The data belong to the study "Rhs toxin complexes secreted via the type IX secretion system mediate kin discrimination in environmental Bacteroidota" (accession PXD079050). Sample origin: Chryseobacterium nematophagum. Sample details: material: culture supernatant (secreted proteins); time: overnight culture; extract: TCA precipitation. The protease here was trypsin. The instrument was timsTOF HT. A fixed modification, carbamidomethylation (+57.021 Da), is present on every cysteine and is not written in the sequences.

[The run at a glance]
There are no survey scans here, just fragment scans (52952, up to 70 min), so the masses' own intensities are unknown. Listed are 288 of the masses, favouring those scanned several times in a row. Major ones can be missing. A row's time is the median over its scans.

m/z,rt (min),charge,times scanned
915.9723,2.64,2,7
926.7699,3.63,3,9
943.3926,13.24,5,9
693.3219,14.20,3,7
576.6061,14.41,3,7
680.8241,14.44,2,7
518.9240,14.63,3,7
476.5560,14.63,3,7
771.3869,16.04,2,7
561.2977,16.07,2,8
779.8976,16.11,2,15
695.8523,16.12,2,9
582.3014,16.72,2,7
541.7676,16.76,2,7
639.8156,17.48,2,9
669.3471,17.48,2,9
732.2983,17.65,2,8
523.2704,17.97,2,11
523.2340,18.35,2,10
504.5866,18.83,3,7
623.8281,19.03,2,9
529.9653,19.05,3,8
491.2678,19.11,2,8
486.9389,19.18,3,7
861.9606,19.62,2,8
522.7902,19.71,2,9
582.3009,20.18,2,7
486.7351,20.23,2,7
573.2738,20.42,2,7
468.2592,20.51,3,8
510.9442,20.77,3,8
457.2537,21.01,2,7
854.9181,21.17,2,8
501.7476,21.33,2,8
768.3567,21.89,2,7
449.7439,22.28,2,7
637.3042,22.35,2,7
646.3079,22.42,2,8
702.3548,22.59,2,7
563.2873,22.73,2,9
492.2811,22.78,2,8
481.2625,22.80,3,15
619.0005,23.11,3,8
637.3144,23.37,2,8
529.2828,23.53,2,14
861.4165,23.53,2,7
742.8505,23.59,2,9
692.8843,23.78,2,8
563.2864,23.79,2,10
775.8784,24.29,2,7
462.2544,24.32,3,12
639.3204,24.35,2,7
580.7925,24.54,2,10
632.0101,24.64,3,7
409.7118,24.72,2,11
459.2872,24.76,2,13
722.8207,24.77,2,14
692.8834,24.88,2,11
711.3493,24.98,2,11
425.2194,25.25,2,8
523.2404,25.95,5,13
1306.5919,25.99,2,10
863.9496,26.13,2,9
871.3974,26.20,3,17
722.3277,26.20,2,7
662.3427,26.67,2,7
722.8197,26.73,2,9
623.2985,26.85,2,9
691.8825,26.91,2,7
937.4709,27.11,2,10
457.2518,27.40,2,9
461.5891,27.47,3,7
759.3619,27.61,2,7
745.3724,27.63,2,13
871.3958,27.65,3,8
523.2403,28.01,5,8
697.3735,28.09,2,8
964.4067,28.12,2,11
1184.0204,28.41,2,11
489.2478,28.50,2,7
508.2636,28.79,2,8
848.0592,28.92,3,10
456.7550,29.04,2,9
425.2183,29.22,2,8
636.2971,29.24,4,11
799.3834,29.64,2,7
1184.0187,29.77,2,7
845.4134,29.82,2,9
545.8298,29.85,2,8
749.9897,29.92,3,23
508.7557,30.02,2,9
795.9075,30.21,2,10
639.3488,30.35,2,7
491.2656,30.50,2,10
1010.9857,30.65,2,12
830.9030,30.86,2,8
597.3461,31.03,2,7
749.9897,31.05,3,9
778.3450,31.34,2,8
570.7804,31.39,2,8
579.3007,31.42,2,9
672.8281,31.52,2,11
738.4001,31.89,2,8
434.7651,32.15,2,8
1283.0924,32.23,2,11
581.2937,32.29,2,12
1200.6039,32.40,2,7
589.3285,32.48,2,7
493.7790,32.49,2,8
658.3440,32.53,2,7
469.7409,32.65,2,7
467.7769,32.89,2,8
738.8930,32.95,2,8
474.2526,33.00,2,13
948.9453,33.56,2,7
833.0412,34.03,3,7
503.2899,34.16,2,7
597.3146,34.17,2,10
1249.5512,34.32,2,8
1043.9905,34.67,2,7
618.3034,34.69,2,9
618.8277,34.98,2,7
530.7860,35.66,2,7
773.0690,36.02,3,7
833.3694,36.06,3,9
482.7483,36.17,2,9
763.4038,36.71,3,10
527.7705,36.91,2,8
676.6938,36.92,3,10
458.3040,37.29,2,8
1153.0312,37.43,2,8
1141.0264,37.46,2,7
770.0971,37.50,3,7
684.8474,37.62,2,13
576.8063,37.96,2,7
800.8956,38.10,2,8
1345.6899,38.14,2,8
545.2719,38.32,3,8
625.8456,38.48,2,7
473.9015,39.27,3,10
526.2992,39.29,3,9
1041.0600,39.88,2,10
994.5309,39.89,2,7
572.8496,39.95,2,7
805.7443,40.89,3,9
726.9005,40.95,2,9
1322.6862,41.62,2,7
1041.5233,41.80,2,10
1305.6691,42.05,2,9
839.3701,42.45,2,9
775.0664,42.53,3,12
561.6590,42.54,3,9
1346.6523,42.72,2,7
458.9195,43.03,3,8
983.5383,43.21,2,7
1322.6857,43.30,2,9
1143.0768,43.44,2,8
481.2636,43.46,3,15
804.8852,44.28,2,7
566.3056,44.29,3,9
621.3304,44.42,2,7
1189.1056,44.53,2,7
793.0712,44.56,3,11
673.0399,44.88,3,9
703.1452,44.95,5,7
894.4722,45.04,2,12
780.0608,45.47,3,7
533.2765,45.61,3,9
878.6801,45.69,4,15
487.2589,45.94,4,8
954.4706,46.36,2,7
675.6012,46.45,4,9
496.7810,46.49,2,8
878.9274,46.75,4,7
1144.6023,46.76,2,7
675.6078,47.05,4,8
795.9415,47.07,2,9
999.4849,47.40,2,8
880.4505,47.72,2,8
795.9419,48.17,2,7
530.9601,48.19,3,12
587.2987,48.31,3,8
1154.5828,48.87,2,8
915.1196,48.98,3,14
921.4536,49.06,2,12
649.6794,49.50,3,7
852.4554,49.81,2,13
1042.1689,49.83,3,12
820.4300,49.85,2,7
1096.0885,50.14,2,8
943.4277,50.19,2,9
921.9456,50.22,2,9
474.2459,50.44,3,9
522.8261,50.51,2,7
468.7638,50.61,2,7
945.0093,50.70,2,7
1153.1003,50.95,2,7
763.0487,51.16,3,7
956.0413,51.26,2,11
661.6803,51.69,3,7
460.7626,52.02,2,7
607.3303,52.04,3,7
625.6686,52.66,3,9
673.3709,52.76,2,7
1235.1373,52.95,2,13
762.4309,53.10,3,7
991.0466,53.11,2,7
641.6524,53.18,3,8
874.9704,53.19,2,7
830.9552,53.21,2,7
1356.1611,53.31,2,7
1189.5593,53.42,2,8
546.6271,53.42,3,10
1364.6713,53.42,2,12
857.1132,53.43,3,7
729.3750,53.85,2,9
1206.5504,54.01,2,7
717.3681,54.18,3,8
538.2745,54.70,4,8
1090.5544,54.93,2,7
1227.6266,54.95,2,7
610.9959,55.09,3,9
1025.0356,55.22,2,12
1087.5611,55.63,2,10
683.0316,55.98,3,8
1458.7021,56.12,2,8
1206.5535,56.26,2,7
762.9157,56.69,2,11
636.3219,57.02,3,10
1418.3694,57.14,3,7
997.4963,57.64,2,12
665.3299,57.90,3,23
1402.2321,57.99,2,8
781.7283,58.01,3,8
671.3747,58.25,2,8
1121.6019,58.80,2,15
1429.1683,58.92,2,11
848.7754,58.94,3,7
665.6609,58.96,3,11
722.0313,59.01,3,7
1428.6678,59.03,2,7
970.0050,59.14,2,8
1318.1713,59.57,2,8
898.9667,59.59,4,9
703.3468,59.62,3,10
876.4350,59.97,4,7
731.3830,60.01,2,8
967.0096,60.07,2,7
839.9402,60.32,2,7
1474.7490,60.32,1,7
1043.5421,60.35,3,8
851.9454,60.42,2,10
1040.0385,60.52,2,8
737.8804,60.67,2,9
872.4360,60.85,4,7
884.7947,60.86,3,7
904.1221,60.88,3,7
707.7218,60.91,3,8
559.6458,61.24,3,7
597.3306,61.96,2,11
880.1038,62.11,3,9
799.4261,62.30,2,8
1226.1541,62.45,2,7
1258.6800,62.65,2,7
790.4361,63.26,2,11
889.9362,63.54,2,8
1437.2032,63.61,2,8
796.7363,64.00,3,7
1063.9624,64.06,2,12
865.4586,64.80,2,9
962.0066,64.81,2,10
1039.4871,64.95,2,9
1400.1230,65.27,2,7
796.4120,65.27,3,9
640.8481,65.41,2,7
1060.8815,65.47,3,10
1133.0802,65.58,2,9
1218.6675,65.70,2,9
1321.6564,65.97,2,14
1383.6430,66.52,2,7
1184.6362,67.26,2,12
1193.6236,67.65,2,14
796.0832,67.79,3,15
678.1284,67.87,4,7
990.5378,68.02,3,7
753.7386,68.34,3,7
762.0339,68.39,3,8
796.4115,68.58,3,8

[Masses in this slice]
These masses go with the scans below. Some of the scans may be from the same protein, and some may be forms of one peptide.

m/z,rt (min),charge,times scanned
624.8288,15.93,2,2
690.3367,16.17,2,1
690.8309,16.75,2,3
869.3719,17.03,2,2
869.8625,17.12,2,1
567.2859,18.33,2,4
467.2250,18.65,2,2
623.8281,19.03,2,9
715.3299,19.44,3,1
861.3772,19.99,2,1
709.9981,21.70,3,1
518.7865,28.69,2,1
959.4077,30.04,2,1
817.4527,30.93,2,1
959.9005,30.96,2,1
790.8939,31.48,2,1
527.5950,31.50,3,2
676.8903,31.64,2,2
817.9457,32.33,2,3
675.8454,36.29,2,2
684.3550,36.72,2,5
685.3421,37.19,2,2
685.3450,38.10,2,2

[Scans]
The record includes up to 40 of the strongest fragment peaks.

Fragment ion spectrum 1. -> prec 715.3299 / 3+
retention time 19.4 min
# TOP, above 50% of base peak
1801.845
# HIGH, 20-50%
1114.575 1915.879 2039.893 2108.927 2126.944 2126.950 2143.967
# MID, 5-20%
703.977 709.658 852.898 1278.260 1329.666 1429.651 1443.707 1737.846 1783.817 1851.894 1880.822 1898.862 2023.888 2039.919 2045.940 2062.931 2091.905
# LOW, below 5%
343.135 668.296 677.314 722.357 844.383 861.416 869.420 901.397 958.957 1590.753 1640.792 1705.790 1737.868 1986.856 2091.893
Peak assignments:
861.42: y7
1114.58: y9 +PR
1329.67: y11 +SQ
1443.71: y12 +N
722.36: y12++
1590.75: y13 +M[Oxidation]
852.90: y14++ +N
1801.85: y15 +P
1915.88: y16 +N
677.31: y17+++ +N
343.14: b3 +NNN
1640.79: y14-CH4SO
1737.85: y15-CH4SO
1783.82: y15-H2O
1851.89: y16-CH4SO
1898.86: y16-NH3
709.66: precursor-NH3+++
2143.97: precursor
Suggested sequence: NNNPNM[Oxidation]NSQPRPNYSQPR
Posterior probability: 90%
Alternative assignments: none
Protein: Prolyl-tRNA synthetase (D1632_13565, A0A3M7LAS1)

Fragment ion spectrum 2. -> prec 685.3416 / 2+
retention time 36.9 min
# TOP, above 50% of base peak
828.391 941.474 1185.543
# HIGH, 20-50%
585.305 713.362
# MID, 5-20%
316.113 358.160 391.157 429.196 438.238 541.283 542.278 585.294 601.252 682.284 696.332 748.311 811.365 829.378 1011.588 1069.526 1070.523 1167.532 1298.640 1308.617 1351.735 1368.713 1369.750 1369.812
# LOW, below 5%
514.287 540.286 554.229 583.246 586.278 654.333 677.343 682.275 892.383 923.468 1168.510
Peak assignments:
438.24: y3 +YQK
585.31: y4 +F
713.36: y5 +Q
828.39: y6 +N[Deamidated]
941.47: y7 +I
1070.52: y8 +E
1185.54: y9 +N[Deamidated]
1298.64: y10 +L
429.20: b4
542.28: b5 +I
696.33: y5-NH3
811.37: y6-NH3
1167.53: y9-H2O
1168.51: y9-NH3
514.29: a5
358.16: int LN[Deamidated]E
554.23: int N[Deamidated]QFY
Suggested sequence: ALN[Deamidated]EIN[Deamidated]QFYQK
Posterior probability: 95%
Alternative assignments: none
Protein: Alpha-S2-casein (CSN1S2, P02663, Bos taurus), a common contaminant

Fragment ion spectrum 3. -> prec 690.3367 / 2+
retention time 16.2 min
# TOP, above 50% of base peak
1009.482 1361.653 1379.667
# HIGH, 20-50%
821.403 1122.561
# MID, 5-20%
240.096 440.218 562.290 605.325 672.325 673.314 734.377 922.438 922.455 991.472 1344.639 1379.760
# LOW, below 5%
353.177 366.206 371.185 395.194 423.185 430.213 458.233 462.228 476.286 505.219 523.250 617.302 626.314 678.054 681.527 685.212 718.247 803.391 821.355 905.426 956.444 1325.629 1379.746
Peak assignments:
476.29: y4
605.33: y5 +E
734.38: y6 +E
821.40: y7 +S
922.46: y8 +T
1009.48: y9 +S
1122.56: y10 +L
371.19: b3 +EQL
458.23: b4 +S
803.39: y7-H2O
905.43: y8-NH3
991.47: y9-H2O
617.30: y11-NH3++
240.10: b2-H2O
353.18: b3-H2O
440.22: b4-H2O
1379.67: precursor
Suggested sequence: EQLSTSEENSKK
Posterior probability: 99%
Alternative assignments: none
Protein: Alpha-S2-casein (CSN1S2, P02663, Bos taurus), a common contaminant

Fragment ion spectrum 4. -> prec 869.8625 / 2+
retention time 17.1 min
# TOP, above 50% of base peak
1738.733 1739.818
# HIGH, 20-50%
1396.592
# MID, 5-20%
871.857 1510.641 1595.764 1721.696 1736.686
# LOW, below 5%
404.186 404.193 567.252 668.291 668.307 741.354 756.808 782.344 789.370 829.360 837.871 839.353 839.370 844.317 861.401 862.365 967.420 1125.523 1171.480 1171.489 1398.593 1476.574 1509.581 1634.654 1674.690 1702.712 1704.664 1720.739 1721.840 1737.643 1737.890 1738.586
Peak assignments:
404.19: y4
567.25: y5 +Y
668.31: y6 +T
782.34: y7 +N
839.37: y8 +G
967.42: y9 +Q
1171.48: y11 +GM[Oxidation]
1396.59: y13 +PQ
1510.64: y14 +N
Suggested sequence: NNNPQGM[Oxidation]QGNTYN[Deamidated]GGR
Posterior probability: 95%
Alternative assignments: none
Protein: Prolyl-tRNA synthetase (D1632_13565, A0A3M7LAS1)

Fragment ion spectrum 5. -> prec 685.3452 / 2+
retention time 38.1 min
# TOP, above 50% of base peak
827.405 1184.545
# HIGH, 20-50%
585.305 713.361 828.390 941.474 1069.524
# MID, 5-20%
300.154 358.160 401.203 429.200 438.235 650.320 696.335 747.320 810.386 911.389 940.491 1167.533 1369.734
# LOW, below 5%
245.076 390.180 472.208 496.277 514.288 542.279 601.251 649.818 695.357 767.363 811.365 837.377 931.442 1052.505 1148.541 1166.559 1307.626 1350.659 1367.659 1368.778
Peak assignments:
438.24: y3 +YQK
585.31: y4 +F
713.36: y5 +Q
827.41: y6 +N
940.49: y7 +I
1069.52: y8 +E
1184.55: y9 +N[Deamidated]
300.15: b3 +ALN[Deamidated]
429.20: b4 +E
542.28: b5 +I
931.44: b8 +NQF
696.34: y5-NH3
810.39: y6-NH3
1052.51: y8-NH3
1166.56: y9-H2O
1167.53: y9-NH3
767.36: b7-NH3
401.20: a4
514.29: a5
245.08: int N[Deamidated]E
358.16: int LN[Deamidated]E
Suggested sequence: ALN[Deamidated]EINQFYQK via the M+1 peak
Posterior probability: 90%
Alternative assignments: none
Protein: Alpha-S2-casein (CSN1S2, P02663, Bos taurus), a common contaminant

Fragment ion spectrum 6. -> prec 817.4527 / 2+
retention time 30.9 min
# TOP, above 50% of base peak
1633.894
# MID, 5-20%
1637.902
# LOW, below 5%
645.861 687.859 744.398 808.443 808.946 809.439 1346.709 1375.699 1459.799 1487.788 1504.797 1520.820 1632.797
Peak assignments:
645.86: y10++
1520.82: y12 +TE
687.86: b11++
1487.79: b12 +L
744.40: b12++
1459.80: a12
808.44: precursor-H2O++
808.95: precursor-NH3++
1633.89: precursor
Suggested sequence: LTEEEKNRLNFLK
Posterior probability: 90%
Alternative assignments: none
Protein: Alpha-S2-casein (CSN1S2, P02663, Bos taurus), a common contaminant

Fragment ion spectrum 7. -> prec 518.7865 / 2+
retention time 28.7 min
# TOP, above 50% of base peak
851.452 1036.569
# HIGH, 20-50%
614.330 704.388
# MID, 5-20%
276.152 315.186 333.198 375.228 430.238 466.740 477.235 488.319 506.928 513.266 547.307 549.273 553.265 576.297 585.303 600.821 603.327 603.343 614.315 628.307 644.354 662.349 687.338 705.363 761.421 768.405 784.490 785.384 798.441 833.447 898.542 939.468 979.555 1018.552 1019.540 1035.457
Peak assignments:
276.15: y2 +EK
375.23: y3 +V
488.32: y4 +L
603.34: y5 +D
704.39: y6 +T
851.45: y7 +F
979.56: y8 +K
333.20: b3 +GKF
549.27: b5 +TD
662.35: b6 +L
761.42: b7 +V
833.45: y7-H2O
315.19: b3-H2O
644.35: b6-H2O
1036.57: precursor
477.24: int FTDL
Suggested sequence: GKFTDLVEK
Posterior probability: 99%
Alternative assignments: none
Protein: Phosphoheptose isomerase (D1631_09230, A0A3M7TIQ9)

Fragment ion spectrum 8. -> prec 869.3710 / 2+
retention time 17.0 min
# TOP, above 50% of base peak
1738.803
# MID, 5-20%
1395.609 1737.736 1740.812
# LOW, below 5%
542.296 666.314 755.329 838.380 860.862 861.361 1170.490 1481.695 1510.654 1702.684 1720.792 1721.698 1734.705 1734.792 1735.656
Compared with scan 4, the neutral mass is about 0.98 Da lighter. Moved by the same mass: scan 4's y8 to 838.38, y11 to 1170.49, y13 to 1395.61.
Peak assignments:
838.38: y8
1170.49: y11 +GM[Oxidation]Q
1395.61: y13 +PQ
755.33: y14++ +N
860.86: precursor-NH3++
1737.74: precursor
861.36: precursor-NH3++ 13C
Suggested sequence: NNNPQGM[Oxidation]QGNTYNGGR
Posterior probability: 90%
Alternative assignments: none
Protein: Prolyl-tRNA synthetase (D1632_13565, A0A3M7LAS1)

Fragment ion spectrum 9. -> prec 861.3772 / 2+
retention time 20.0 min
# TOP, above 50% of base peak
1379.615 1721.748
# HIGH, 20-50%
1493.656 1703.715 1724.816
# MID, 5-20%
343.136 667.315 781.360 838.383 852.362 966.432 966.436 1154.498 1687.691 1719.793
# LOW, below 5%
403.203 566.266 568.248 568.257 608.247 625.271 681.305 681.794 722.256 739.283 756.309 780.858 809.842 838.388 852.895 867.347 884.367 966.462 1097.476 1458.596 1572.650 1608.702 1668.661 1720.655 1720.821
Compared with scan 8, the neutral mass is about 15.99 Da lighter. Shared peaks include scan 8's y8. Moved by the same mass: that scan's y11 to 1154.50, y13 to 1379.62.
Peak assignments:
403.20: y4
566.27: y5 +Y
667.32: y6 +T
781.36: y7 +N
838.38: y8 +G
966.44: y9 +Q
1097.48: y10 +M
1154.50: y11 +G
1379.62: y13 +PQ
1493.66: y14 +N
343.14: b3 +NNN
568.25: b5 +PQ
625.27: b6 +G
756.31: b7 +M
884.37: b8 +Q
681.31: y13-H2O++
681.79: y13-NH3++
608.25: b6-NH3
739.28: b7-NH3
867.35: b8-NH3
852.36: precursor-H2O++
1721.75: precursor
Suggested sequence: NNNPQGMQGNTYNGGR
Posterior probability: 99%
Alternative assignments: none
Protein: Prolyl-tRNA synthetase (D1632_13565, A0A3M7LAS1)

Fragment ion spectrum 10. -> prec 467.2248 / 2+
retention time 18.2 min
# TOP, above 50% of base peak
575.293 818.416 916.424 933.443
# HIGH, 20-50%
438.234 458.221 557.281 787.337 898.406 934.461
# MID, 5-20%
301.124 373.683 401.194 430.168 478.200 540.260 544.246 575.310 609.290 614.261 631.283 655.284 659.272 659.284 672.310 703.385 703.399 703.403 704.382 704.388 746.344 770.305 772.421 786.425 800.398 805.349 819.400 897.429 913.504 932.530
Peak assignments:
438.23: y3 +YQK
575.29: y4 +H
703.39: y5 +K
818.42: y6 +D
659.28: b5
787.34: b6 +Q
557.28: y4-H2O
800.40: y6-H2O
401.19: y6-NH3++
478.20: b4-H2O
770.31: b6-NH3
631.28: a5
458.22: precursor-H2O++
933.44: precursor
Suggested sequence: DDKHYQK
Posterior probability: 99%
Alternative assignments: none
Protein: Alpha-S2-casein (CSN1S2, P02663, Bos taurus), a common contaminant

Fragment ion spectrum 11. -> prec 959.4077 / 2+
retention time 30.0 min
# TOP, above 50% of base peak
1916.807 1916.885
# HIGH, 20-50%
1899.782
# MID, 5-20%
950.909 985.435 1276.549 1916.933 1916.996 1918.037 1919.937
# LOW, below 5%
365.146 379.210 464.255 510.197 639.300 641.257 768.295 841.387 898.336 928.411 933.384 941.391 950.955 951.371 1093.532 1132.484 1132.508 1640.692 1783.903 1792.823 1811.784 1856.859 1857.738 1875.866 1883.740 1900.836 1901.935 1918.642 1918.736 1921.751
Peak assignments:
379.21: y3 +GFR
841.39: y8
928.41: y9 +S
985.44: y10 +G
1132.51: y11 +F
1276.55: y13 +GS
1640.69: y16 +SYN
365.15: b3 +YNS
933.38: b8
510.20: b4-H2O
768.30: b7-H2O
Suggested sequence: YNSYNGSFGSSNSSSGFR
Posterior probability: 90%
Alternative assignments: none
Protein: Prolyl-tRNA synthetase (D1632_13565, A0A3M7LAS1)

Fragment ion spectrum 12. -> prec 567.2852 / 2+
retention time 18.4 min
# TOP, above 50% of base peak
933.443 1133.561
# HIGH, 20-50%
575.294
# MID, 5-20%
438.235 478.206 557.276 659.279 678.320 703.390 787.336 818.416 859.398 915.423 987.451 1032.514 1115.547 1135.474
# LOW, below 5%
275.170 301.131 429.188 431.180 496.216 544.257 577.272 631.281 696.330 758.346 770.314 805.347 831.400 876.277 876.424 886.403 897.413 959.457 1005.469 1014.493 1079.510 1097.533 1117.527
Against scan 10, this peptide measures about 200.12 Da heavier. Shared peaks include scan 10's y3, y4, y5 and y6. Shifted by that mass: that scan's b5 to 859.40 (b7 here), b6 to 987.45 (b8 here).
Peak assignments:
275.17: y2 +QK
438.24: y3 +Y
575.29: y4 +H
703.39: y5 +K
818.42: y6 +D
933.44: y7 +D
1032.51: y8 +V
431.18: b4
696.33: b6 +KH
859.40: b7 +Y
987.45: b8 +Q
915.42: y7-H2O
1014.49: y8-H2O
678.32: b6-H2O
831.40: a7
959.46: a8
1133.56: precursor
301.13: int HY
429.19: int HYQ
496.22: int DDKH
Suggested sequence: TVDDKHYQK
Posterior probability: 99%
Alternative assignments: none
Protein: Alpha-S2-casein (CSN1S2, P02663, Bos taurus), a common contaminant

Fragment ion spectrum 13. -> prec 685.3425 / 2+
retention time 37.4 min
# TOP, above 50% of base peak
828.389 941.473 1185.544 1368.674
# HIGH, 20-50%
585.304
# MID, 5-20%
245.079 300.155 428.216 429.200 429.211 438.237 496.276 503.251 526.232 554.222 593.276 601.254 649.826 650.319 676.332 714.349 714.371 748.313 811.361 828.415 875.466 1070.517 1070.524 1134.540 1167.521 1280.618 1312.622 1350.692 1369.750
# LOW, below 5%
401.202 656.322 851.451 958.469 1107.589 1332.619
Same precursor as scan 2. A modification may sit on another residue here, which would move the fragments between the two sites. Recurring here: that scan's b4, y3, y4, y6, y7, y8 and y9.
Peak assignments:
438.24: y3 +YQK
585.30: y4 +F
714.35: y5 +Q[Deamidated]
828.39: y6 +N
941.47: y7 +I
1070.52: y8 +E
1185.54: y9 +N[Deamidated]
593.28: y9++
300.16: b3 +ALN[Deamidated]
429.20: b4 +E
656.32: b6 +IN
811.36: y6-NH3
1167.52: y9-H2O
1280.62: y10-H2O
401.20: a4
676.33: precursor-H2O++
245.08: int N[Deamidated]E
554.22: int NQ[Deamidated]FY
Suggested sequence: ALN[Deamidated]EINQ[Deamidated]FYQK
Posterior probability: 99%
Alternative assignments: none
Protein: Alpha-S2-casein (CSN1S2, P02663, Bos taurus), a common contaminant

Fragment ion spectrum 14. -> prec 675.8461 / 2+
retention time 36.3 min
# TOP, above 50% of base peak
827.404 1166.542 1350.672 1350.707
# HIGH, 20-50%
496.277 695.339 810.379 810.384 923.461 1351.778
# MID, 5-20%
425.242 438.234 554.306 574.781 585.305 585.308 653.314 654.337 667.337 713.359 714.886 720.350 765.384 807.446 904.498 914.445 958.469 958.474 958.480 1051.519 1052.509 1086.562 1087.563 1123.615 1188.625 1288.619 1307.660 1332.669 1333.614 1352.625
Peak assignments:
438.23: y3 +YQK
585.31: y4 +F
713.36: y5 +Q
827.40: y6 +N
1166.54: y9 +N[Ammonia-loss]EI
810.38: y6-NH3
923.46: y7-NH3
1051.52: y8-H2O
1052.51: y8-NH3
574.78: y9-H2O++
667.34: precursor-NH3++
1350.67: precursor
Suggested sequence: ALN[Ammonia-loss]EINQFYQK
Posterior probability: 40%
Alternative assignments: ALNEIN[Ammonia-loss]QFYQK - 15%; something unlisted - 45%
Localization is not certain.
Protein: Alpha-S2-casein (CSN1S2, P02663, Bos taurus), a common contaminant, if the peptide is right

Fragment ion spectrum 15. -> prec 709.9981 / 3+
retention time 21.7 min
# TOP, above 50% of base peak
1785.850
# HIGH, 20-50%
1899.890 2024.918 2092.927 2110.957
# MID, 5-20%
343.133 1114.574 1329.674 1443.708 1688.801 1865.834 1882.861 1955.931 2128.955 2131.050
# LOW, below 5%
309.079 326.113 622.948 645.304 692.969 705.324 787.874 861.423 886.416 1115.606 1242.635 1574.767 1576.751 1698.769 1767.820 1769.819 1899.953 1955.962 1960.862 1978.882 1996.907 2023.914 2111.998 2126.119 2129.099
Against scan 1, this peptide measures about 16.00 Da lighter. Recurring here: that scan's b3, y7, y9, y11 and y12. Moved by the same mass: scan 1's y13 to 1574.77, y15 to 1785.85, y16 to 1899.89.
Peak assignments:
861.42: y7
1114.57: y9 +PR
1242.64: y10 +Q
1329.67: y11 +S
1443.71: y12 +N
1574.77: y13 +M
787.87: y13++
1688.80: y14 +N
1785.85: y15 +P
1899.89: y16 +N
343.13: b3 +NNN
1767.82: y15-H2O
1882.86: y16-NH3
1996.91: y17-NH3
326.11: b3-NH3
Suggested sequence: NNNPNMNSQPRPNYSQPR
Posterior probability: 99%
Alternative assignments: none
Protein: Prolyl-tRNA synthetase (D1632_13565, A0A3M7LAS1)

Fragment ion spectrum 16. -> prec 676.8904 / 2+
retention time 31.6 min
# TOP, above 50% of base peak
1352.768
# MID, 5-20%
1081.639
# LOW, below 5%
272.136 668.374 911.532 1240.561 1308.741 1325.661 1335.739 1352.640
Peak assignments:
911.53: y8
1081.64: y10 +AV
272.14: b2 +RN[Deamidated]
668.37: precursor-NH3++
1352.77: precursor
Suggested sequence: RN[Deamidated]AVPITPTLNR
Posterior probability: 55%
Alternative assignments: something unlisted - 45%
Protein: Alpha-S2-casein (CSN1S2, P02663, Bos taurus), a common contaminant, if the peptide is right

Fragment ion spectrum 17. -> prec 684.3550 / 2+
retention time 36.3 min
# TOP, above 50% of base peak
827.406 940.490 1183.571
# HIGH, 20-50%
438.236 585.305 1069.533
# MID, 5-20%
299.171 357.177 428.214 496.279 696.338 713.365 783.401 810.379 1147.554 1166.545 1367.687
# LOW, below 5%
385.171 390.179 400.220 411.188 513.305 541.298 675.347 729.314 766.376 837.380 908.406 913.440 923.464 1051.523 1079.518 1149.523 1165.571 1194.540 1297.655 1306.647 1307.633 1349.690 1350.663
Compared with scan 2, the neutral mass is about 1.97 Da lighter. Recurring here: scan 2's y3, y4 and y5. Moved by the same mass: that scan's y9 to 1183.57.
Peak assignments:
438.24: y3 +YQK
585.31: y4 +F
713.37: y5 +Q
827.41: y6 +N
940.49: y7 +I
1069.53: y8 +E
1183.57: y9 +N
299.17: b3 +ALN
428.21: b4 +E
541.30: b5 +I
783.40: b7 +NQ
696.34: y5-NH3
810.38: y6-NH3
923.46: y7-NH3
1051.52: y8-H2O
1165.57: y9-H2O
1166.55: y9-NH3
411.19: b4-NH3
766.38: b7-NH3
913.44: b8-NH3
400.22: a4
513.31: a5
675.35: precursor-H2O++
357.18: int LNE
390.18: int NQF
Suggested sequence: ALNEINQFYQK
Posterior probability: 99%
Alternative assignments: none
Protein: Alpha-S2-casein (CSN1S2, P02663, Bos taurus), a common contaminant

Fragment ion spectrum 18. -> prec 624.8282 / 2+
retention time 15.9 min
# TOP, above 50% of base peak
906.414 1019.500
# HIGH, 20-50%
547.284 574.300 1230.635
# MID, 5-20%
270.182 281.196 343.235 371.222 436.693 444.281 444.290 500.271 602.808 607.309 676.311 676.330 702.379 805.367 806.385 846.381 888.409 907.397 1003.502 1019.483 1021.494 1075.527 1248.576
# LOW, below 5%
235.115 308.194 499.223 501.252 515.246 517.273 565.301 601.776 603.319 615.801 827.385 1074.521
Peak assignments:
547.28: y4
676.33: y5 +E
805.37: y6 +E
906.41: y7 +T
1019.50: y8 +L
574.30: y9++ +K
343.24: b3 +TKL
444.28: b4 +T
1074.52: b9
888.41: y7-H2O
501.25: y8-H2O++
565.30: y9-H2O++
Suggested sequence: TKLTEEEKN[Deamidated]R
Posterior probability: 95%
Alternative assignments: none
Protein: Alpha-S2-casein (CSN1S2, P02663, Bos taurus), a common contaminant

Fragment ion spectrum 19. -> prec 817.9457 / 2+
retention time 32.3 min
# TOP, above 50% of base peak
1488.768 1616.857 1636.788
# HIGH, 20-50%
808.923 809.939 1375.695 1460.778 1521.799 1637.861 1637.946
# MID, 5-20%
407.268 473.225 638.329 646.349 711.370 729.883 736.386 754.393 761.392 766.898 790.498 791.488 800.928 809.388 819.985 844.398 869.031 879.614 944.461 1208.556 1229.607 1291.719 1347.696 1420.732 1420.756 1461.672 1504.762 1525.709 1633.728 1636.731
Compared with scan 6, the neutral mass is about 0.99 Da heavier. Moved by the same mass, divided by the ion's charge: that scan's b12 to 1488.77, y10++ to 646.35, y12 to 1521.80.
Peak assignments:
407.27: y3 +FLK
790.50: y6 +RLN
1291.72: y10
646.35: y10++
1420.73: y11 +E
1521.80: y12 +T
761.39: y12++
473.23: b4
1375.70: b11
1488.77: b12 +L
1504.76: y12-NH3
736.39: b12-NH3++
1347.70: a11
1460.78: a12
808.92: precursor-H2O++
Suggested sequence: LTEEEKN[Deamidated]RLNFLK
Posterior probability: 60%
Alternative assignments: LTEEEKNRLN[Deamidated]FLK - 25%
Localization is not certain.
Protein: Alpha-S2-casein (CSN1S2, P02663, Bos taurus), a common contaminant

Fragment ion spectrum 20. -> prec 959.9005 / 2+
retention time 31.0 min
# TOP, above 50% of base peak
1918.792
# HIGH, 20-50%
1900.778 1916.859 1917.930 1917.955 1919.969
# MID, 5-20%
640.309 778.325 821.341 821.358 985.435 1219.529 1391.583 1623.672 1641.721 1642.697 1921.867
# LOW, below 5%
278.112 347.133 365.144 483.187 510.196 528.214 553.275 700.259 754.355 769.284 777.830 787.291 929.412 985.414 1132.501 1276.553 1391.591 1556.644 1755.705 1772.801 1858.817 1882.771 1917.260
Against scan 11, the neutral mass is about 0.99 Da heavier. Recurring here: that scan's b3, y10, y11 and y13.
Peak assignments:
553.28: y5
640.31: y6 +S
754.36: y7 +N
985.44: y10 +GSS
1132.50: y11 +F
1219.53: y12 +S
1276.55: y13 +G
1391.58: y14 +N[Deamidated]
777.83: y15++ +Y
821.34: y16++ +S
1755.71: y17 +N
278.11: b2 +YN
365.14: b3 +S
528.21: b4 +Y
700.26: b6 +N[Deamidated]G
787.29: b7 +S
1623.67: y16-H2O
347.13: b3-H2O
510.20: b4-H2O
769.28: b7-H2O
1918.79: precursor
778.33: y15++ 13C
Suggested sequence: YNSYN[Deamidated]GSFGSSNSSSGFR
Posterior probability: 99%
Alternative assignments: none
Protein: Prolyl-tRNA synthetase (D1632_13565, A0A3M7LAS1)

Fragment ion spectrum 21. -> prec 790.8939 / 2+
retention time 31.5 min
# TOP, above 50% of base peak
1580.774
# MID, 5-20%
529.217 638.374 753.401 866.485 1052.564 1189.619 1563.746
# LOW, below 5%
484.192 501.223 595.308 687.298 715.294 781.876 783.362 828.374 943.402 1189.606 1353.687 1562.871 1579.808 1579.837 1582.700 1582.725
Peak assignments:
638.37: y5
753.40: y6 +D
866.49: y7 +I
1052.56: y8 +W
1189.62: y9 +H
595.31: y9++
529.22: b5
715.29: b6 +W
828.37: b7 +I
943.40: b8 +D
501.22: a5
687.30: a6
781.88: precursor-H2O++
1580.77: precursor
Suggested sequence: GGNYHWIDNHLVR
Posterior probability: 90%
Alternative assignments: none
Protein: Phosphoheptose isomerase (D1631_09230, A0A3M7TIQ9)

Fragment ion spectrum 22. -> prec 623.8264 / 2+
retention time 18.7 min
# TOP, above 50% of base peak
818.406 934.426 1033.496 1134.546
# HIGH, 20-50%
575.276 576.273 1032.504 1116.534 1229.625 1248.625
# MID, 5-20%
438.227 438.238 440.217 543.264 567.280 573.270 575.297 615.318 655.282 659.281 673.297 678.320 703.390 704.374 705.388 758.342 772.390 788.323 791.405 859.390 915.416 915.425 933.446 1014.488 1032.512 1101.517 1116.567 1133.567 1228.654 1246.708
Relative to scan 12, the neutral mass is about 113.08 Da heavier. Shared peaks include that scan's y3, y4, y5, y6, y7 and y8.
Peak assignments:
438.24: y3 +YQK
575.30: y4 +H
703.39: y5 +K
818.41: y6 +D
933.45: y7 +D
1032.51: y8 +V
1133.57: y9 +T
567.28: y9++
915.43: y7-H2O
1014.49: y8-H2O
1116.53: y9-NH3
791.41: b7-H2O
615.32: precursor-NH3++
Suggested sequence: ITVDDKHYQK
Posterior probability: 99%
Alternative assignments: none
Protein: Alpha-S2-casein (CSN1S2, P02663, Bos taurus), a common contaminant

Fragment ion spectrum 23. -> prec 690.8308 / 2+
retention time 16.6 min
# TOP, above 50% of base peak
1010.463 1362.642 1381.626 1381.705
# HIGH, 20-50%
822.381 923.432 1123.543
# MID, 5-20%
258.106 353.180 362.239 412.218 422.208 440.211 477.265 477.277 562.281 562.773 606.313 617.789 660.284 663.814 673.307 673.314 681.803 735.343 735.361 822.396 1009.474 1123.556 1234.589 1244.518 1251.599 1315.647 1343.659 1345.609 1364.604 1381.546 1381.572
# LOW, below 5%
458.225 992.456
Compared with scan 3, the neutral mass is about 0.99 Da heavier. Shared peaks include that scan's b4. Shifted by that mass: scan 3's y4 to 477.27, y5 to 606.31, y6 to 735.36, y7 to 822.38, y8 to 923.43.
Peak assignments:
362.24: y3 +SKK
477.27: y4 +N[Deamidated]
606.31: y5 +E
735.36: y6 +E
822.38: y7 +S
923.43: y8 +T
1010.46: y9 +S
1123.54: y10 +L
562.28: y10++
1251.60: y11 +Q
258.11: b2 +EQ
458.23: b4 +LS
992.46: y9-H2O
1234.59: y11-NH3
617.79: y11-NH3++
353.18: b3-H2O
440.21: b4-H2O
Suggested sequence: EQLSTSEEN[Deamidated]SKK
Posterior probability: 99%
Alternative assignments: none
Protein: Alpha-S2-casein (CSN1S2, P02663, Bos taurus), a common contaminant

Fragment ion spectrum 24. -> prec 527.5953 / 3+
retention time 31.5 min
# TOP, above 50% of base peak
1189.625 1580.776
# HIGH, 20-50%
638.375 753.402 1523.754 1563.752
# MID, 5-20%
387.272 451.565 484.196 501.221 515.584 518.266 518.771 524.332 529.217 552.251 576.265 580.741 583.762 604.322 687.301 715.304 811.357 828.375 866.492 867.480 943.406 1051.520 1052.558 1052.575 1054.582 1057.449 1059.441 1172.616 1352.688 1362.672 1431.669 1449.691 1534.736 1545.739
Same neutral mass as scan 21, at another charge and at about the same time. Shared peaks include scan 21's b5, b7, b8, y5, y6, y7, y8 and y9.
Peak assignments:
387.27: y3 +LVR
524.33: y4 +H
638.38: y5 +N
753.40: y6 +D
866.49: y7 +I
1052.56: y8 +W
1189.63: y9 +H
1352.69: y10 +Y
451.57: y10+++
1523.75: y12 +GN
529.22: b5
828.38: b7 +WI
943.41: b8 +D
1057.45: b9 +N
811.36: b7-NH3
501.22: a5
1580.78: precursor
Suggested sequence: GGNYHWIDNHLVR
Posterior probability: 99%
Alternative assignments: none
Protein: Phosphoheptose isomerase (D1631_09230, A0A3M7TIQ9)

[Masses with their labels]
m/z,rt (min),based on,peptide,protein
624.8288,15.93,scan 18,TKLTEEEKN[Deamidated]R,"CSN1S2 of Bos taurus, a contaminant"
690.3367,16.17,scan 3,EQLSTSEENSKK,"CSN1S2 of Bos taurus, a contaminant"
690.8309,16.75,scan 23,EQLSTSEEN[Deamidated]SKK,"CSN1S2 of Bos taurus, a contaminant"
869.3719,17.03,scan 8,NNNPQGM[Oxidation]QGNTYNGGR,Prolyl-tRNA synthetase (A0A3M7LAS1)
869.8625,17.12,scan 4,NNNPQGM[Oxidation]QGNTYN[Deamidated]GGR,Prolyl-tRNA synthetase (A0A3M7LAS1)
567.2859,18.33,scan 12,TVDDKHYQK,"CSN1S2 of Bos taurus, a contaminant"
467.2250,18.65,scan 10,DDKHYQK,"CSN1S2 of Bos taurus, a contaminant"
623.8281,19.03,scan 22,ITVDDKHYQK,"CSN1S2 of Bos taurus, a contaminant"
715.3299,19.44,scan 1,NNNPNM[Oxidation]NSQPRPNYSQPR,Prolyl-tRNA synthetase (A0A3M7LAS1)
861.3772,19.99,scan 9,NNNPQGMQGNTYNGGR,Prolyl-tRNA synthetase (A0A3M7LAS1)
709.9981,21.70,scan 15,NNNPNMNSQPRPNYSQPR,Prolyl-tRNA synthetase (A0A3M7LAS1)
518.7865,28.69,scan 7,GKFTDLVEK,Phosphoheptose isomerase (A0A3M7TIQ9)
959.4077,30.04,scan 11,YNSYNGSFGSSNSSSGFR,Prolyl-tRNA synthetase (A0A3M7LAS1)
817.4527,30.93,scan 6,LTEEEKNRLNFLK,"CSN1S2 of Bos taurus, a contaminant"
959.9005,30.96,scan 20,YNSYN[Deamidated]GSFGSSNSSSGFR,Prolyl-tRNA synthetase (A0A3M7LAS1)
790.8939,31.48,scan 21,GGNYHWIDNHLVR,Phosphoheptose isomerase (A0A3M7TIQ9)
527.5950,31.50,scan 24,GGNYHWIDNHLVR,Phosphoheptose isomerase (A0A3M7TIQ9)
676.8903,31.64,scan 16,RN[Deamidated]AVPITPTLNR (uncertain),"CSN1S2 of Bos taurus, a contaminant, if the peptide is right"
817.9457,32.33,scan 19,LTEEEKN[Deamidated]RLNFLK (site uncertain),"CSN1S2 of Bos taurus, a contaminant"
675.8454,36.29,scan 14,ALN[Ammonia-loss]EINQFYQK (only a guess),"CSN1S2 of Bos taurus, a contaminant, if the peptide is right"
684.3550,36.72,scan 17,ALNEINQFYQK,"CSN1S2 of Bos taurus, a contaminant"
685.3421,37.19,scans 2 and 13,ALN[Deamidated]EINQ[Deamidated]FYQK,"CSN1S2 of Bos taurus, a contaminant"
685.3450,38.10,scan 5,ALN[Deamidated]EINQFYQK via the M+1 peak,"CSN1S2 of Bos taurus, a contaminant"

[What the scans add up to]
- Scans 1, 4, 8, 9, 11, 15 and 20: 3 peptides of Prolyl-tRNA synthetase (D1632_13565, A0A3M7LAS1). These scans cover residues 219-236, 274-289 and 293-310 of its 363 residues.
- Scans 2, 3, 5, 6, 10, 12, 13, 17, 18, 19, 22 and 23: 7 peptides of Alpha-S2-casein (CSN1S2, P02663, Bos taurus), a common contaminant. These scans cover residues 86-106, 141-152 and 166-180 of its 222 residues. Scans 14 and 16 may belong here too.
- Scans 7, 21 and 24: 2 peptides of Phosphoheptose isomerase (D1631_09230, A0A3M7TIQ9). These scans cover residues 98-110 and 116-124 of its 134 residues.